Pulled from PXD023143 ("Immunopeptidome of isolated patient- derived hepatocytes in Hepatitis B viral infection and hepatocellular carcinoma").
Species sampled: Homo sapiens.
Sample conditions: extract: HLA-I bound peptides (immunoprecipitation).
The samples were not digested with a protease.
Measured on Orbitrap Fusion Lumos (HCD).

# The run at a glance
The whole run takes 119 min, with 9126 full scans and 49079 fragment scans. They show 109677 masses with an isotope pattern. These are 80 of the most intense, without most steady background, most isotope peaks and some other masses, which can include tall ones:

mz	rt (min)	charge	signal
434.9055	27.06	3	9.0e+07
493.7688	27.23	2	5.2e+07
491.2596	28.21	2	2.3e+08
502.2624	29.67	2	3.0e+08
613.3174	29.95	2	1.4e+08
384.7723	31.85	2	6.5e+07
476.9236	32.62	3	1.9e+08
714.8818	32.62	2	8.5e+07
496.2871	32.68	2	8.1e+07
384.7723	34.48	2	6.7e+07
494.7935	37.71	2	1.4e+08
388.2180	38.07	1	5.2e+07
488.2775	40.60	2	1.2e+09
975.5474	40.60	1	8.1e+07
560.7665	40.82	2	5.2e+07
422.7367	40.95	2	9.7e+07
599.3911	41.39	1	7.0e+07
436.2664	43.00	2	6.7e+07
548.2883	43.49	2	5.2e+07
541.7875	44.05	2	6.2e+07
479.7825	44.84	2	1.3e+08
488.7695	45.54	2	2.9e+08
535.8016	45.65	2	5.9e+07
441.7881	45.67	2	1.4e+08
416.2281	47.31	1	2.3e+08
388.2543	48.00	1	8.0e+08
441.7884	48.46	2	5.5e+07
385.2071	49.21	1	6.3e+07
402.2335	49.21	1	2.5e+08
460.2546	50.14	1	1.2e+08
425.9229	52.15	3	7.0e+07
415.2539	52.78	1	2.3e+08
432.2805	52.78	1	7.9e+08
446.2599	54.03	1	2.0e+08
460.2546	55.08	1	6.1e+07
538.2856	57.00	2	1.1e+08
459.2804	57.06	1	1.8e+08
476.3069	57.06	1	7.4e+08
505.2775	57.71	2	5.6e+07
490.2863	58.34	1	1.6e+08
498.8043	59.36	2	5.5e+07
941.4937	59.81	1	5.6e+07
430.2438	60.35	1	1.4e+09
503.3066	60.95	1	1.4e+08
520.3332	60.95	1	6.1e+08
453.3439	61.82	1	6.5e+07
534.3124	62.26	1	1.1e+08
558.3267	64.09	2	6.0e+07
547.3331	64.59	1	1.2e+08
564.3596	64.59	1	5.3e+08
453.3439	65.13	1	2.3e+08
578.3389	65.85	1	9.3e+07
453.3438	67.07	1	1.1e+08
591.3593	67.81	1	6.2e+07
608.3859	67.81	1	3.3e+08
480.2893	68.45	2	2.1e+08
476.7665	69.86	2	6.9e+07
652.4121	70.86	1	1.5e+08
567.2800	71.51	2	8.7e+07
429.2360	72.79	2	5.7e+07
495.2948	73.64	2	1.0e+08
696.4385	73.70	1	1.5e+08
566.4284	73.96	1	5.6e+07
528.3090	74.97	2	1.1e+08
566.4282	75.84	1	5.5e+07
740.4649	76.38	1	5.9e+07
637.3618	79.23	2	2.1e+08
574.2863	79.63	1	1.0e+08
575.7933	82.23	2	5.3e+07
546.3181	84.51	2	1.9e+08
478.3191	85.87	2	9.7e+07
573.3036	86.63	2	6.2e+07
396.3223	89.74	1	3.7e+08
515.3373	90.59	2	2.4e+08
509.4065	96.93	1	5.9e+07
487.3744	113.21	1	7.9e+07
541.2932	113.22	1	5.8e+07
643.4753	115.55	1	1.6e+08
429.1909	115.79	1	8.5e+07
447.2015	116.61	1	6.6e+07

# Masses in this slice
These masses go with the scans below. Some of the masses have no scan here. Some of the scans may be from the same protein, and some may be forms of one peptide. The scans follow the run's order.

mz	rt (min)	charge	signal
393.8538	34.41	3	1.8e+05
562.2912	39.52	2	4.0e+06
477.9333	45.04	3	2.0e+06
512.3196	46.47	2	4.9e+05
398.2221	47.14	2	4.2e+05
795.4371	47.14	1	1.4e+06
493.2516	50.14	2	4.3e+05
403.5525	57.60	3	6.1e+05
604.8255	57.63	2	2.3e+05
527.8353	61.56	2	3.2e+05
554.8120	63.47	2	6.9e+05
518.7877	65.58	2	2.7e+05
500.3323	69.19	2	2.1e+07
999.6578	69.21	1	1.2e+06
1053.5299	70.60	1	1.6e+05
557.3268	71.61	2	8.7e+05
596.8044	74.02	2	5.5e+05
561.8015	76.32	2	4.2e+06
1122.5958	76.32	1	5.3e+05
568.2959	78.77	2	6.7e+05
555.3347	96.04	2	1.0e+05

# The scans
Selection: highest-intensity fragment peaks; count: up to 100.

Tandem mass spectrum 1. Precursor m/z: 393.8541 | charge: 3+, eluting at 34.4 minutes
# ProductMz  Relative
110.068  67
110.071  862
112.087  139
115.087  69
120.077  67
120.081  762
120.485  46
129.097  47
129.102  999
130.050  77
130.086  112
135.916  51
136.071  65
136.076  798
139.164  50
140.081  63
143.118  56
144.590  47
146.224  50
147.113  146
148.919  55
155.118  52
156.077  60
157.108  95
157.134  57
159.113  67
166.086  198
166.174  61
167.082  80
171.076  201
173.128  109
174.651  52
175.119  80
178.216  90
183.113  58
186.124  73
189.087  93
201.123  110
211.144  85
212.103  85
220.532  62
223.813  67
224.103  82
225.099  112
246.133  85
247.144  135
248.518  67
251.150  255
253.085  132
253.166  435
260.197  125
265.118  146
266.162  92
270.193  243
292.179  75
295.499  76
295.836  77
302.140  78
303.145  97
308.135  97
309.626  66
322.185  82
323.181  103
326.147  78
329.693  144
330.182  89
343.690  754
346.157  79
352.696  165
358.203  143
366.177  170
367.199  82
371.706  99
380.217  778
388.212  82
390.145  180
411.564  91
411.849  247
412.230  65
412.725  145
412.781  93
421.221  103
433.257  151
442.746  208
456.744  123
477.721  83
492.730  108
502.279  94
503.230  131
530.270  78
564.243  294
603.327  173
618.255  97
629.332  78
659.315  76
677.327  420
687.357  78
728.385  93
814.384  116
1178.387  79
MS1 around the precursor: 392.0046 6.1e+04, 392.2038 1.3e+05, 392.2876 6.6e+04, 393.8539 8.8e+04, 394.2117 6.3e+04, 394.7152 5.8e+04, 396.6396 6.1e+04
Peak identities: 110.07: immonium H | 112.09: immonium R-NH3 | 136.08: immonium Y | 189.09: y2-CH4SO | 253.09: y2 | 253.17: b2-NH3 | 270.19: b2 | 326.15: y3-CH4SO | 366.18: internal DIH | 390.15: y3 | 433.26: b3 | 503.23: y4 | 564.24: internal RYED | 618.26: y5 | 659.32: b5-H2O | 677.33: b5
Best match: IRYEDIHSM(ox) [98%]

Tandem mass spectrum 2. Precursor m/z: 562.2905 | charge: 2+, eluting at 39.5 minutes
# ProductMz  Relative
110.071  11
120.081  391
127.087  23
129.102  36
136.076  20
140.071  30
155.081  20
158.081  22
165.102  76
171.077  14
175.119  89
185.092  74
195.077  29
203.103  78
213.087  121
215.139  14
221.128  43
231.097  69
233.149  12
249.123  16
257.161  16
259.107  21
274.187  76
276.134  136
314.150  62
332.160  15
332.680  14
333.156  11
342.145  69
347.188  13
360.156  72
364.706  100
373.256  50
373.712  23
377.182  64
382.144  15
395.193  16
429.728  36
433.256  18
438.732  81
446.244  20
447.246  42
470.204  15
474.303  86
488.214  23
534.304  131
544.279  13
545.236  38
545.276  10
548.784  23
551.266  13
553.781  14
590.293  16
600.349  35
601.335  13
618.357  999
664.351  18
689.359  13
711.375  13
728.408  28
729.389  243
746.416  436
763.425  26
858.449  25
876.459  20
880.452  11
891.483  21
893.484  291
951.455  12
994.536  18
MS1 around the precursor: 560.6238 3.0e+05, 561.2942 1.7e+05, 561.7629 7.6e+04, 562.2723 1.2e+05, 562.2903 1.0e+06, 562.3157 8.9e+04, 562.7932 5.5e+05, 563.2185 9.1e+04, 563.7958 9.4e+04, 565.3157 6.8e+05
Peak identities: 120.08: immonium F | 175.12: y1 | 203.10: a2 | 213.09: b2-H2O | 221.13: internal TF-CO | 231.10: b2 | 249.12: internal TF | 257.16: y2-NH3 | 274.19: y2 | 276.13: internal FQ | 333.16: internal FQG | 360.16: b3-H2O | 364.71: y7-H2O^2 | 373.26: y3 | 373.71: y7^2 | 377.18: internal TFQ | 438.73: y8-NH3^2 | 447.25: y8^2 | 474.30: y4 | 488.21: b4-H2O | 545.24: b5-H2O | 553.78: precursor-NH3^2 | 600.35: y6-H2O | 601.34: y6-NH3 | 618.36: y6 | 728.41: y7-H2O | 729.39: y7-NH3 | 746.42: y7 | 876.46: y8-NH3 | 893.48: y8 | 994.54: y9
Best match: ETFQGSTVVR [99%]
Probable second peptide in the scan: QRHEIVQTL [z=2] - 233.15: y2 | 551.27: b4 | 664.35: b5 | 763.43: b6 | 891.48: b7

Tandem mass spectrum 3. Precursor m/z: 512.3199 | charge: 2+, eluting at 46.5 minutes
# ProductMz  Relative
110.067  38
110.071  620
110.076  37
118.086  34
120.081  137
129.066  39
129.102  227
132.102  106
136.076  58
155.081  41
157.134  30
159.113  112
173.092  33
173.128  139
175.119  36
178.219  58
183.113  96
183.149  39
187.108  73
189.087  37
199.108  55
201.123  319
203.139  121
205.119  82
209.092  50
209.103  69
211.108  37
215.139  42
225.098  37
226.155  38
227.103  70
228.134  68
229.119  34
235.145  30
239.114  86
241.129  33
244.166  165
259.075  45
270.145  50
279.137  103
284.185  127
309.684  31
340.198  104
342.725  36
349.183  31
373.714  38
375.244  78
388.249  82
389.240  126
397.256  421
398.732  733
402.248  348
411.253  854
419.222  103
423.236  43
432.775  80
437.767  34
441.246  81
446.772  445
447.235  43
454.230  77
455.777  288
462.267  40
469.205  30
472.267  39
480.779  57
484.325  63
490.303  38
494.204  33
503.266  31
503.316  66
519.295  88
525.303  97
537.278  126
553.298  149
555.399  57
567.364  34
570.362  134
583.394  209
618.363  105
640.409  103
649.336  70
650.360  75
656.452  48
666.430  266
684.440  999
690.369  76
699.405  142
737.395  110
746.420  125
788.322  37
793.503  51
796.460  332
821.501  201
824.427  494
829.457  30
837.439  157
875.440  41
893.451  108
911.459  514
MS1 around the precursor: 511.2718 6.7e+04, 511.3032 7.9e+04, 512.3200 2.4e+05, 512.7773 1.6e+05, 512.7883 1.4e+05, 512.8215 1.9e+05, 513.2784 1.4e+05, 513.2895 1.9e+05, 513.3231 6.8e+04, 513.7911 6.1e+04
Peak identities: 110.07: immonium H | 132.10: y1 | 203.14: y2 | 241.13: b2-NH3 | 340.20: y3 | 342.73: b6^2 | 402.25: b7-H2O^2 | 411.25: b7^2 | 423.24: y4-H2O | 437.77: b8-H2O^2 | 441.25: y4 | 446.77: b8^2 | 484.33: b4 | 503.32: precursor-H2O^2 | 555.40: a5 | 583.39: b5 | 666.43: b6-H2O | 684.44: b6 | 793.50: a7 | 821.50: b7
Best match: TRILVTHAL [99%]

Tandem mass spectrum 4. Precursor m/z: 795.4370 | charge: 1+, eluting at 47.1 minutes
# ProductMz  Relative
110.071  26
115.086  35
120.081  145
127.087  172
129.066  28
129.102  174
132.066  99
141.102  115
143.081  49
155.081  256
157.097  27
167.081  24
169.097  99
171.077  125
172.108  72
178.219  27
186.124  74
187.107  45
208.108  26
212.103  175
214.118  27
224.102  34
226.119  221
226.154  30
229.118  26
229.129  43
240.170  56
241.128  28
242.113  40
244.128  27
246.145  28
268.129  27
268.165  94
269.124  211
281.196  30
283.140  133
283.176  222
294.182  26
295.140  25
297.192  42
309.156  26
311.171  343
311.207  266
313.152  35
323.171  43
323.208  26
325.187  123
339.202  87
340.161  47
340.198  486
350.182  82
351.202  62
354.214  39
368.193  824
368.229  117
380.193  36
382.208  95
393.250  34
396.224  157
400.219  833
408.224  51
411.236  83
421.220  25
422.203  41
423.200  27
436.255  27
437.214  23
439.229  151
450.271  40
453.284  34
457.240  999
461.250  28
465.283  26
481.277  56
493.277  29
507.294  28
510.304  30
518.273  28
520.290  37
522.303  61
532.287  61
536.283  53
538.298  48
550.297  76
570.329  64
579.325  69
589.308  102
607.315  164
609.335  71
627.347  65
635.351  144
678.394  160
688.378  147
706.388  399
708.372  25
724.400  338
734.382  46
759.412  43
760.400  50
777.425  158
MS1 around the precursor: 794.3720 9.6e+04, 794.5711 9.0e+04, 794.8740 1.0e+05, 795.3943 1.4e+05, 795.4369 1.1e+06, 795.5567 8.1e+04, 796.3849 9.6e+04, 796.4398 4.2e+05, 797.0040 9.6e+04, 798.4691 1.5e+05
Peak identities: 141.10: a2 | 169.10: b2 | 212.10: internal GPG | 214.12: internal GGV | 226.12: b3 | 246.15: y3 | 268.17: internal PGI | 269.12: internal GPGG | 311.17: internal PGGV | 311.21: a4 | 325.19: internal PGIG | 339.20: b4 | 368.23: a5 | 396.22: b5 | 400.22: y5 | 457.24: y6 | 465.28: a6 | 493.28: b6 | 522.30: a7 | 532.29: b7-H2O | 550.30: b7 | 570.33: y7 | 579.33: a8 | 589.31: b8-H2O | 607.32: b8 | 627.35: y8 | 678.39: a9 | 688.38: b9-H2O | 706.39: b9 | 724.40: y9 | 777.43: precursor-H2O
Best match: APGIGPGGVA [99%]

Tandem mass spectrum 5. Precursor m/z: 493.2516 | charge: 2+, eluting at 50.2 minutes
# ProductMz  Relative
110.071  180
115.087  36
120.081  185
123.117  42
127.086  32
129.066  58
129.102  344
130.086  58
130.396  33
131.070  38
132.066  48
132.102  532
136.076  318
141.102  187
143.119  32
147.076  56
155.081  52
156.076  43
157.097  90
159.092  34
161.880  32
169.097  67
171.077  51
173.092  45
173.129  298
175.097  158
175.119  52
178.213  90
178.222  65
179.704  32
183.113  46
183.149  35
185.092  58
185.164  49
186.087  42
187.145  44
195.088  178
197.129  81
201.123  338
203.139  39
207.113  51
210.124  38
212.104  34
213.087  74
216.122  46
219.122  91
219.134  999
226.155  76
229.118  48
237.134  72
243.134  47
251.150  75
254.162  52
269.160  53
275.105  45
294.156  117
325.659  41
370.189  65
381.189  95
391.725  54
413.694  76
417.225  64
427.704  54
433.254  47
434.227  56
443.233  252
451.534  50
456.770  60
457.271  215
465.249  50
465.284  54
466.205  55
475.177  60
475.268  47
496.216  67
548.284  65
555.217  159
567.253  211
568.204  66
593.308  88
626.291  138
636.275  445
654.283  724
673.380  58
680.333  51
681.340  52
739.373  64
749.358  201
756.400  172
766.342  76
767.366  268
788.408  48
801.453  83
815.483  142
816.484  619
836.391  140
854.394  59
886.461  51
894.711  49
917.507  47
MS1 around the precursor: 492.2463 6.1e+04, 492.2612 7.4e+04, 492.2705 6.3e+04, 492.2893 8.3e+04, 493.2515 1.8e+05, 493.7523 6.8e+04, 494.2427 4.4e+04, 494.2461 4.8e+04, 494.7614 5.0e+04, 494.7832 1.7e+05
Peak identities: 110.07: immonium H | 132.10: y1 | 195.09: b2 | 201.12: y2-H2O | 219.13: y2 | 294.16: b3 | 381.19: b4 | 427.70: b9^2 | 496.22: b5 | 567.25: b6 | 626.29: a7 | 636.28: b7-H2O | 654.28: b7 | 739.37: a8 | 749.36: b8-H2O | 767.37: b8 | 836.39: b9-H2O | 854.39: b9
Best match: GHVSDASISL [99%]

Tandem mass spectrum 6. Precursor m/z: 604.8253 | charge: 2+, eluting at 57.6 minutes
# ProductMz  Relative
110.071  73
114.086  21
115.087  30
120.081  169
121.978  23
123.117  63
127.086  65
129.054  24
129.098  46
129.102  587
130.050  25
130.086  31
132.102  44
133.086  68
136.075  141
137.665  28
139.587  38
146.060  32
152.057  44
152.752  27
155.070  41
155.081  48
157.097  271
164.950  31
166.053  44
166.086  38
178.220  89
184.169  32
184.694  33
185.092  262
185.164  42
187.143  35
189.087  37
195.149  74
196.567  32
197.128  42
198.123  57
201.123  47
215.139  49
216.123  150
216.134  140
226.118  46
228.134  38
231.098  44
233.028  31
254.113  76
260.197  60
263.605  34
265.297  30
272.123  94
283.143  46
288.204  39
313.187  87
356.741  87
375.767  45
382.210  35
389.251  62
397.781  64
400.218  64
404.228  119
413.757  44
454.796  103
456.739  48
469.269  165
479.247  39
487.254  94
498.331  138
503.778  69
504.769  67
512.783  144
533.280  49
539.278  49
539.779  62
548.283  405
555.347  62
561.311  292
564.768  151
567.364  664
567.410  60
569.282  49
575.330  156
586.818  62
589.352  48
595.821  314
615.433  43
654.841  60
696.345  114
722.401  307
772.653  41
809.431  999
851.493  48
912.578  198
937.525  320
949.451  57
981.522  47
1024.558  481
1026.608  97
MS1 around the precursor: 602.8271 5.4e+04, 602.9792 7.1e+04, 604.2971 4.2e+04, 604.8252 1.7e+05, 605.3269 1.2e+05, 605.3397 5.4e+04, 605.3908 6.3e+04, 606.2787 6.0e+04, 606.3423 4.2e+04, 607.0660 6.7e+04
Peak identities: 120.08: immonium F | 132.10: y1 | 157.10: a2 | 185.09: b2 | 198.12: internal SK-H2O | 216.13: internal SK | 254.11: b3-H2O | 272.12: b3 | 288.20: y2 | 313.19: internal PSK | 382.21: b4-H2O | 389.25: y3 | 400.22: b4 | 469.27: y7^2 | 487.25: b5 | 503.78: y8-H2O^2 | 512.78: y8^2 | 539.28: b9^2 | 539.78: b9^2 M+1 | 561.31: y9^2 | 575.33: y4 | 595.82: precursor-H2O^2 | 722.40: y5 | 809.43: y6 | 937.53: y7 | 1024.56: y8
Best match: SPSKSFWTRI [99%]

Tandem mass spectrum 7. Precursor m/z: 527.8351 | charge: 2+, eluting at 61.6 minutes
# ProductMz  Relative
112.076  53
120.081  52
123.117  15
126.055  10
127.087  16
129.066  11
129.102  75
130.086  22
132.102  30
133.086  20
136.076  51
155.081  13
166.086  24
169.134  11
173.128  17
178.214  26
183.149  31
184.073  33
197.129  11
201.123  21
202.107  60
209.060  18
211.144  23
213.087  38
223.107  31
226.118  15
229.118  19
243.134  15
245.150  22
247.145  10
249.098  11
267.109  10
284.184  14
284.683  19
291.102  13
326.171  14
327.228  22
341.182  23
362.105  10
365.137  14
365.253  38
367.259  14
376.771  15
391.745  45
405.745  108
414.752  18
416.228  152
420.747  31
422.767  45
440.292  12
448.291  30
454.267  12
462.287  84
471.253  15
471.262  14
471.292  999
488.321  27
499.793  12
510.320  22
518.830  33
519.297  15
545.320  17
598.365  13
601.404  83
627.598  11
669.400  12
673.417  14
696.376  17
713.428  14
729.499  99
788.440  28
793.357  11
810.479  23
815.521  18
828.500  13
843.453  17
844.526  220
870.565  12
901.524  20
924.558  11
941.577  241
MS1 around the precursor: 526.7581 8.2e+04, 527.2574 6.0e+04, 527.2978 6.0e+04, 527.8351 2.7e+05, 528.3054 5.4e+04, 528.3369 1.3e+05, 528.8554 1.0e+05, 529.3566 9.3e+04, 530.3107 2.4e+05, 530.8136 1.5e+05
Peak identities: 132.10: y1 | 173.13: internal SL-CO | 183.15: a2 | 201.12: internal SL | 211.14: b2 | 213.09: internal PD | 326.17: b3 | 341.18: internal PDK | 365.25: y6^2 | 405.75: b7^2 | 422.77: y7^2 | 454.27: b4 | 462.29: b8^2 | 471.29: y8^2 | 488.32: y4 | 518.83: precursor-H2O^2 | 601.40: y5 | 729.50: y6 | 810.48: b7 | 844.53: y7 | 924.56: y8-NH3 | 941.58: y8
Best match: IPDKLRSLL [99%]
Probable second peptide in the scan: GPLDKWRAL [z=2] - 155.08: b2 | 545.32: y4 | 673.42: y5 | 788.44: y6 | 901.52: y7

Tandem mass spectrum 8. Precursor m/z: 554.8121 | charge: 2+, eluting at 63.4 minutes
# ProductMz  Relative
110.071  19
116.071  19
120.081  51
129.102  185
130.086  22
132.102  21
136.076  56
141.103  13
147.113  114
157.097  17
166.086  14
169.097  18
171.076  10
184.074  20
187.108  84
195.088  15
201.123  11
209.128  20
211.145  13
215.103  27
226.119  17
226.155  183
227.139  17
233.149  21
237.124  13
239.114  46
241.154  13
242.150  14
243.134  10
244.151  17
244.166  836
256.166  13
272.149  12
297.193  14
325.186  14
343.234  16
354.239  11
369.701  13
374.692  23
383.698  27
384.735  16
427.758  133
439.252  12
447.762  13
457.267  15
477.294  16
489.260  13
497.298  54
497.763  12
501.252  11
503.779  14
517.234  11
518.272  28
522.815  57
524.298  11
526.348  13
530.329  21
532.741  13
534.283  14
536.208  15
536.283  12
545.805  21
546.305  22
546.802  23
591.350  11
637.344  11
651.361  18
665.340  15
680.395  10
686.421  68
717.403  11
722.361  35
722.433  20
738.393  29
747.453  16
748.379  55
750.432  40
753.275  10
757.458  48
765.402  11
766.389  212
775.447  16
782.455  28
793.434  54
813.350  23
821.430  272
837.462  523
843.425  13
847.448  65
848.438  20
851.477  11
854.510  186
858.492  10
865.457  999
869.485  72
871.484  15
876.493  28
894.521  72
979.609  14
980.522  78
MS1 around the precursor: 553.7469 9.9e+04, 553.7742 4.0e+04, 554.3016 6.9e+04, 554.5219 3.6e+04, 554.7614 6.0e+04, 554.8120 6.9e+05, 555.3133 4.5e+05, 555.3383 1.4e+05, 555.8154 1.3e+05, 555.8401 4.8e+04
Peak identities: 120.08: immonium F | 129.10: y1-H2O | 130.09: y1-NH3 | 147.11: y1 | 187.11: a2 | 201.12: internal TV | 215.10: b2 | 226.16: y2-H2O | 227.14: y2-NH3 | 244.17: y2 | 343.23: y3 | 374.69: b6-H2O^2 | 383.70: b6^2 | 439.25: y7-NH3^2 | 447.76: y7^2 | 497.30: y8^2 | 518.27: b4 | 545.81: precursor-H2O^2 | 546.31: precursor-H2O^2 M+1 | 546.80: precursor-H2O^2 M+2 | 591.35: y5 | 637.34: a5 | 665.34: b5 | 738.39: a6 | 747.45: y6 | 748.38: b6-H2O | 766.39: b6 | 837.46: a7 | 847.45: b7-H2O | 848.44: b7-NH3 | 865.46: b7 | 894.52: y7
Best match: DVFRFTVPK [99%]

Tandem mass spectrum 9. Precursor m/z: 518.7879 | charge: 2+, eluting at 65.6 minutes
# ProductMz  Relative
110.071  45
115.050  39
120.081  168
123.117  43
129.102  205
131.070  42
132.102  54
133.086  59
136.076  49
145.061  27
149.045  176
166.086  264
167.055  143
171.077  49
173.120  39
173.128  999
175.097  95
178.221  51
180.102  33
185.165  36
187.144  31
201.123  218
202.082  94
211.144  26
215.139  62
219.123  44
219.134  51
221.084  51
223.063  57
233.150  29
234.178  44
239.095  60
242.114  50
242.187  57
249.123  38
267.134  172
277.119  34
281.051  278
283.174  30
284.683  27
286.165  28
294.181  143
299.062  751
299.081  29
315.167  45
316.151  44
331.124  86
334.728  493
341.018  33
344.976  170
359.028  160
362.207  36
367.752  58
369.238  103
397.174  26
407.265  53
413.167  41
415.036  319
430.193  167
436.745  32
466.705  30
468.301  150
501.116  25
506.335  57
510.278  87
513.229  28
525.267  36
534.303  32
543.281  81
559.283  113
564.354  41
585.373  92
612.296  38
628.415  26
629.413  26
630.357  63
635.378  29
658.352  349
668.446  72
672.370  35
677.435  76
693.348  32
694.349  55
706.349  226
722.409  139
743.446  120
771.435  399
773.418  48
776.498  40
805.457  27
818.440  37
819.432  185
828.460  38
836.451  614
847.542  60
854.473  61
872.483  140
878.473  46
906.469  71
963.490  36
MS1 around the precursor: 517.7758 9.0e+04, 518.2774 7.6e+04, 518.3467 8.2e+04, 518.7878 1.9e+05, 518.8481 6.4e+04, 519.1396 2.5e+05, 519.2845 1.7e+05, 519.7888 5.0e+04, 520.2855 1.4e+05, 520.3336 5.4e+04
Peak identities: 120.08: immonium F | 166.09: y1 | 173.13: a2 | 201.12: b2 | 294.18: y2 | 315.17: b3 | 316.15: internal SEV | 331.12: internal NSE | 407.27: y3 | 430.19: internal NSEV | 506.34: y4 | 510.28: precursor-NH3^2 | 513.23: b5-H2O | 612.30: b6-H2O | 635.38: y5 | 722.41: y6 | 818.44: y7-H2O | 819.43: y7-NH3 | 836.45: y7
Best match: SINSEVLKF [99%]

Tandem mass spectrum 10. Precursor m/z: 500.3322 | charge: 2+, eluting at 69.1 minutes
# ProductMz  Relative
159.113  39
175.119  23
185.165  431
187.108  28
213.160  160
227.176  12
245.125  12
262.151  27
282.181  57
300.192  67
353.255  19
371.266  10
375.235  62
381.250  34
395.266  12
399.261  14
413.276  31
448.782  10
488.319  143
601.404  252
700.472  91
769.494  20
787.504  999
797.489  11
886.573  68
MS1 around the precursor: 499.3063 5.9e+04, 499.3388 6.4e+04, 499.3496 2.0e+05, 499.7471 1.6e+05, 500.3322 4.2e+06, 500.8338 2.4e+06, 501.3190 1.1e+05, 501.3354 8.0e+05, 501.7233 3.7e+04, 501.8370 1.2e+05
Peak identities: 159.11: internal VS-CO | 175.12: y1 | 185.17: a2 | 187.11: internal VS | 213.16: b2 | 227.18: internal IL | 245.13: y2-NH3 | 262.15: y2 | 282.18: b3-H2O | 300.19: b3 | 371.27: a4 | 375.24: y3 | 381.25: b4-H2O | 399.26: b4 | 413.28: internal SVIL | 488.32: y4 | 601.40: y5 | 700.47: y6 | 769.49: y7-H2O | 787.50: y7 | 886.57: y8
Best match: LVSVILISR [99%]

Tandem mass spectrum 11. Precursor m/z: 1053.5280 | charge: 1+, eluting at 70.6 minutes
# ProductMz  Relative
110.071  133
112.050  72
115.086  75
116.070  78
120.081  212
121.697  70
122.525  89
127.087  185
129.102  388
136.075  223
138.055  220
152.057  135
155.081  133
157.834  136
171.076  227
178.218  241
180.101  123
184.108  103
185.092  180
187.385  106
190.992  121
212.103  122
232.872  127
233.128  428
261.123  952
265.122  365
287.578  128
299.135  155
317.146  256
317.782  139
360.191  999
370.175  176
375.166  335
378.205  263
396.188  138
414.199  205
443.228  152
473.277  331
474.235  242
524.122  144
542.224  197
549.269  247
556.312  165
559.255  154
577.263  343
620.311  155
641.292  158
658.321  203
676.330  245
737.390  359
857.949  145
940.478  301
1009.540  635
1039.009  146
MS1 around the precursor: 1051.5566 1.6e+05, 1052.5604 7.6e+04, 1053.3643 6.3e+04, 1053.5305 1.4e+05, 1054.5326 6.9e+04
Peak identities: 136.08: immonium Y | 265.12: y2 | 317.15: b3 | 360.19: internal PYV | 375.17: internal NPY | 378.21: y3 | 396.19: b4-H2O | 414.20: b4 | 473.28: internal PYVL | 474.24: internal NPYV | 549.27: a5 | 559.26: b5-H2O | 577.26: b5 | 620.31: internal PYVLM(ox) | 658.32: b6-H2O | 676.33: b6 | 737.39: y6
Best match: TTNPYVLM(ox)V [99%]

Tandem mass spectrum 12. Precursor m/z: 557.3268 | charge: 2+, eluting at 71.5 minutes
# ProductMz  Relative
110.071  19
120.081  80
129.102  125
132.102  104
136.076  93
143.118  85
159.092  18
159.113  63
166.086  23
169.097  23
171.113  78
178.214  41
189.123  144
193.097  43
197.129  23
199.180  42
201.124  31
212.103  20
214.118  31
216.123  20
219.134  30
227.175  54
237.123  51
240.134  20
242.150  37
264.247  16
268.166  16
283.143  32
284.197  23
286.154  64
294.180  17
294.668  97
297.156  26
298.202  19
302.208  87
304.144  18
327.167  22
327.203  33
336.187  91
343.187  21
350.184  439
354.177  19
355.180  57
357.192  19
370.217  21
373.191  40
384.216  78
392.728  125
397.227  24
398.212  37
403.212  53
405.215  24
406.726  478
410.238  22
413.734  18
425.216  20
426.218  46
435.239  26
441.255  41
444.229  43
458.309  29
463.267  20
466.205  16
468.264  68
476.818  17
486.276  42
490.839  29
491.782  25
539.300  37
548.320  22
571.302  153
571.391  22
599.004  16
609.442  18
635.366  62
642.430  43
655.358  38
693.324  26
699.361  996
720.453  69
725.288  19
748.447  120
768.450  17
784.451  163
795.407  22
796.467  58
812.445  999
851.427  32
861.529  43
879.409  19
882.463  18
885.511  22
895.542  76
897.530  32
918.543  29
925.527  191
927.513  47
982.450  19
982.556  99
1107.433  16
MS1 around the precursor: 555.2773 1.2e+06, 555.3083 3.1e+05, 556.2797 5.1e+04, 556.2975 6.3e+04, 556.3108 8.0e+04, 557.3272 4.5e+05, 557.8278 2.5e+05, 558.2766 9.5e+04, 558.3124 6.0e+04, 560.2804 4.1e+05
Peak identities: 132.10: y1 | 169.10: internal PA | 171.11: y2-H2O | 189.12: y2 | 197.13: internal VP | 199.18: internal LL-CO | 227.18: internal LL | 242.15: internal QL | 268.17: internal VPA | 284.20: y3-H2O | 286.15: b5^2 | 297.16: internal PAQ | 302.21: y3 | 304.14: b2 | 350.18: b6^2 | 398.21: b7-NH3^2 | 403.21: b3 | 406.73: b7^2 | 410.24: internal PAQL | 463.27: b8^2 | 491.78: b9^2 | 548.32: precursor-H2O^2 | 571.30: b5 | 635.37: b6-CH4SO | 699.36: b6 | 748.45: b7-CH4SO | 784.45: a7 | 812.45: b7 | 861.53: b8-CH4SO | 897.53: a8 | 925.53: b8 | 982.56: b9
Best match: M(ox)RVPAQLLGL [99%]

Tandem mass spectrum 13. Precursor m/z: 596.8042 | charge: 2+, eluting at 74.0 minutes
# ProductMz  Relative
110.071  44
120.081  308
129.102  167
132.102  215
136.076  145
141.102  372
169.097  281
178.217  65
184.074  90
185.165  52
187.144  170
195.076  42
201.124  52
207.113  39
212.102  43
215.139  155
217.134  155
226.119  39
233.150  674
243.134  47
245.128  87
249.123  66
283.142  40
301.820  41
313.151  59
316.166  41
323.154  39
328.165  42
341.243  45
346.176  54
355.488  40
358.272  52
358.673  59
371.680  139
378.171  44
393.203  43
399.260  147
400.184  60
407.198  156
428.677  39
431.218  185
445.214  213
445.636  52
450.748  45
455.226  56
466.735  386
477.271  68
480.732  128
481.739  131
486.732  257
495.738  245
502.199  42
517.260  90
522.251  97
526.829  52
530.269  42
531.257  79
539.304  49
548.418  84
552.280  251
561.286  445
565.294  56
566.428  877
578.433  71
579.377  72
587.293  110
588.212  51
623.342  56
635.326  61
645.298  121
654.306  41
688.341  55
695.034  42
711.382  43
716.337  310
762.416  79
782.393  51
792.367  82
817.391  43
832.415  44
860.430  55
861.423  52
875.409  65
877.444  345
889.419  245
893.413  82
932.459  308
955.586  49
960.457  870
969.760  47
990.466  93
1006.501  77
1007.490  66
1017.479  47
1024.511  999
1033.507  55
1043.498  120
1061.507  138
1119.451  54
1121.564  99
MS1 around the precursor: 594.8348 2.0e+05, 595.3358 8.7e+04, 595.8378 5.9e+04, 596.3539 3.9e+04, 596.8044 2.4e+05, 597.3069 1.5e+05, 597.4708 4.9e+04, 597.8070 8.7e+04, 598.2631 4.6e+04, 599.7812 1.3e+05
Peak identities: 120.08: immonium F | 132.10: y1 | 141.10: a2 | 169.10: b2 | 215.14: y2-H2O | 217.13: internal PF-CO | 233.15: y2 | 245.13: internal PF | 249.12: internal FT | 316.17: b3 | 328.17: internal PFT-H2O | 346.18: internal PFT | 358.67: b6^2 | 407.20: b7^2 | 477.27: y4 | 480.73: b8^2 | 522.25: b9-H2O^2 | 530.27: internal REPF | 531.26: b9^2 | 552.28: y9-H2O^2 | 561.29: y9^2 | 587.29: b5 | 645.30: internal PFDRE | 688.34: a6 | 716.34: b6 | 762.42: y6 | 877.44: y7 | 932.46: a8 | 960.46: b8 | 1006.50: y8-H2O | 1007.49: y8-NH3 | 1024.51: y8 | 1033.51: a9 | 1043.50: b9-H2O | 1061.51: b9 | 1121.56: y9
Best match: APFDREPFTL [99%]

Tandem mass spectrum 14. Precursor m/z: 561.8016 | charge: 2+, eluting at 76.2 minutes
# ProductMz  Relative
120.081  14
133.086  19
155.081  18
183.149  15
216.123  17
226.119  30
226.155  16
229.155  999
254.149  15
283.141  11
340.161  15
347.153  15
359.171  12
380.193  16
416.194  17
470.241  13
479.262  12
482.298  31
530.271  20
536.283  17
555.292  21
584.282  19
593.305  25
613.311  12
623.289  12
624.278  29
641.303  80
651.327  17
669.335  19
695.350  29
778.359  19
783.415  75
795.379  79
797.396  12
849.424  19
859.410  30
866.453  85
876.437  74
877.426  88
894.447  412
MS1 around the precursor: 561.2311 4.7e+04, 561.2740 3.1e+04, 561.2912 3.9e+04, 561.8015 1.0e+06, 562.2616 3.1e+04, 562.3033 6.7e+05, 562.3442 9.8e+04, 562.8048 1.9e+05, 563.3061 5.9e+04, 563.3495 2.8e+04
Peak identities: 120.08: immonium F | 155.08: b2 | 226.12: internal PQ | 229.16: y2 | 254.15: internal PGV | 283.14: internal GPQ | 340.16: internal GGPQ | 359.17: b4 | 380.19: internal GPQP | 416.19: b5 | 479.26: internal PQPGV | 482.30: y5 | 584.28: internal PFGGPQ | 613.31: a7 | 623.29: b7-H2O | 624.28: b7-NH3 | 641.30: b7 | 778.36: b9-NH3 | 795.38: b9 | 866.45: a10 | 876.44: b10-H2O | 877.43: b10-NH3 | 894.45: b10
Best match: GPFGGPQPGVPL [99%]

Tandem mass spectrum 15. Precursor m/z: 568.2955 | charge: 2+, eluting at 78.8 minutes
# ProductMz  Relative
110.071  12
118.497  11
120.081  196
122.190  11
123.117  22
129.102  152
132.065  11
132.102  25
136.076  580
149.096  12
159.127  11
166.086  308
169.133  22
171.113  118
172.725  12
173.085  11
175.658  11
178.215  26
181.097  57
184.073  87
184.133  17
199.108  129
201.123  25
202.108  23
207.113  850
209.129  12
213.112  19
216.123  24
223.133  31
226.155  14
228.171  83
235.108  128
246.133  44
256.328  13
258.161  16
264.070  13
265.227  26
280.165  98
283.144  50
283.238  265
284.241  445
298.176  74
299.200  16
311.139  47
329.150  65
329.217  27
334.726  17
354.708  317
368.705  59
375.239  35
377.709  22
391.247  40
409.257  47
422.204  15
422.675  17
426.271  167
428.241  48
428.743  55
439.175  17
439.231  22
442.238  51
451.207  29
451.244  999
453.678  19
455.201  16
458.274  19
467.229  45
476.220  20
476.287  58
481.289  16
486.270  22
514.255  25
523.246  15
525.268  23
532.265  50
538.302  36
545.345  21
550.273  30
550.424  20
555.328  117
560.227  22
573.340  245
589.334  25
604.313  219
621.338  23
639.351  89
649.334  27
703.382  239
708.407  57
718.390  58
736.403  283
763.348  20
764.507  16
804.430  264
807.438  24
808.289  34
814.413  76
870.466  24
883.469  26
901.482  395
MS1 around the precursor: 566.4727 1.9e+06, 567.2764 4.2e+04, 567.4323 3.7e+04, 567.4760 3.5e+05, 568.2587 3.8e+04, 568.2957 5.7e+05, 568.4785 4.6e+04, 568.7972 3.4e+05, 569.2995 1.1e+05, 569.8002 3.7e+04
Peak identities: 120.08: immonium F | 136.08: immonium Y | 166.09: y1 | 171.11: internal PT-CO | 181.10: internal PT-H2O | 199.11: internal PT | 201.12: internal TV | 207.11: a2 | 228.17: internal VK | 235.11: b2 | 280.17: internal PTV-H2O | 298.18: internal PTV | 311.14: y2-H2O | 329.15: y2 | 329.22: internal TVK | 375.24: internal VKF | 426.27: internal PTVK | 439.23: internal KFY | 442.24: y7-H2O^2 | 451.24: y7^2 | 476.22: y3 | 476.29: internal TVKF | 538.30: internal VKFY | 573.34: internal PTVKF | 604.31: y4 | 703.38: y5 | 736.40: internal PTVKFY | 804.43: y6 | 807.44: b7 | 883.47: y7-H2O | 901.48: y7
Best match: AYPTVKFYF [99%]

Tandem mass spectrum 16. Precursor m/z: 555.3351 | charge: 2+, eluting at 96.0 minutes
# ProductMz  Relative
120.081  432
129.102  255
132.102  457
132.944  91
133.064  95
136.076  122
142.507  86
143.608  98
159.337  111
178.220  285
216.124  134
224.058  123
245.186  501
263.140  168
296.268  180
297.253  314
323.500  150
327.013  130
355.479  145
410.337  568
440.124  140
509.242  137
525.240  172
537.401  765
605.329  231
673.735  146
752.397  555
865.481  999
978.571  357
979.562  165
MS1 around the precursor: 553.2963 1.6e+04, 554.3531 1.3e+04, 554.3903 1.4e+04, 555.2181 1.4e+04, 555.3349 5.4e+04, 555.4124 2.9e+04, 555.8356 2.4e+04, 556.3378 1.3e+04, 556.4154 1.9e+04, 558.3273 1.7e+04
Peak identities: 120.08: immonium F | 132.10: y1 | 245.19: y2 | 605.33: b5 | 752.40: b6 | 865.48: b7 | 978.57: b8
Best match: KVTEFFLLI [85%]

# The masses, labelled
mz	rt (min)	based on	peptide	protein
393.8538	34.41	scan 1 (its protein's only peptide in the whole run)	IRYEDIHSM(ox)	TBC1D8B (rests on one peptide)
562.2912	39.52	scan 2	ETFQGSTVVR	ABCC6
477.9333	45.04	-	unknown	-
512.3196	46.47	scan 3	TRILVTHAL	ABCC6
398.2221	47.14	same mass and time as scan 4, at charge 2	APGIGPGGVA	ELN
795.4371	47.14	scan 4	APGIGPGGVA	ELN
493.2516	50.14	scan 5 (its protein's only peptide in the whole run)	GHVSDASISL	TUBGCP6 (rests on one peptide)
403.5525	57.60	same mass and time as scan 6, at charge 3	SPSKSFWTRI	CFHR1 (or a close relative)
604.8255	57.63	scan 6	SPSKSFWTRI	CFHR1 (or a close relative)
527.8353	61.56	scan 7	IPDKLRSLL	ABCC6
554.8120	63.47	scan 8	DVFRFTVPK	ABCC6
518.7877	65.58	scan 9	SINSEVLKF	SETX
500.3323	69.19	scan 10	LVSVILISR	CFHR1 (or a close relative)
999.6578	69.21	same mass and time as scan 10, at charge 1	LVSVILISR	CFHR1 (or a close relative)
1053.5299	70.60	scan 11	TTNPYVLM(ox)V	LCP2
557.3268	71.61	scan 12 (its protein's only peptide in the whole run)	M(ox)RVPAQLLGL	IGKV1D-8 (or a close relative) (rests on one peptide)
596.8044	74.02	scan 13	APFDREPFTL	LCP2
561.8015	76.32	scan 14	GPFGGPQPGVPL	ELN
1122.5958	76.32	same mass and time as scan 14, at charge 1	GPFGGPQPGVPL	ELN
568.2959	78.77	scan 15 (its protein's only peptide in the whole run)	AYPTVKFYF	DNAJC10 (rests on one peptide)
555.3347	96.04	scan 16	KVTEFFLLI	SETX

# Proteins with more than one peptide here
- Scans 2, 3, 7 and 8: 4 peptides of ATP-binding cassette sub-family C member 6 (ABCC6, O95255). These scans cover residues 322-330, 806-814, 1059-1067 and 1129-1138 of its 1503 residues.
- Scans 4 and 14: 2 peptides of Elastin (ELN, P15502). These scans cover residues 193-204 and 545-554 of its 786 residues.
- Scans 6 and 10: 2 peptides of Complement factor H-related protein 1 (CFHR1, Q03591). These scans cover residues 4-12 and 61-70 of its 330 residues. Each could also come from a close relative.
- Scans 9 and 16: 2 peptides of Probable helicase senataxin (SETX, Q7Z333). These scans cover residues 453-461 and 2051-2059 of its 2677 residues.
- Scans 11 and 13: 2 peptides of Lymphocyte cytosolic protein 2 (LCP2, Q13094). These scans cover residues 248-257 and 455-463 of its 533 residues.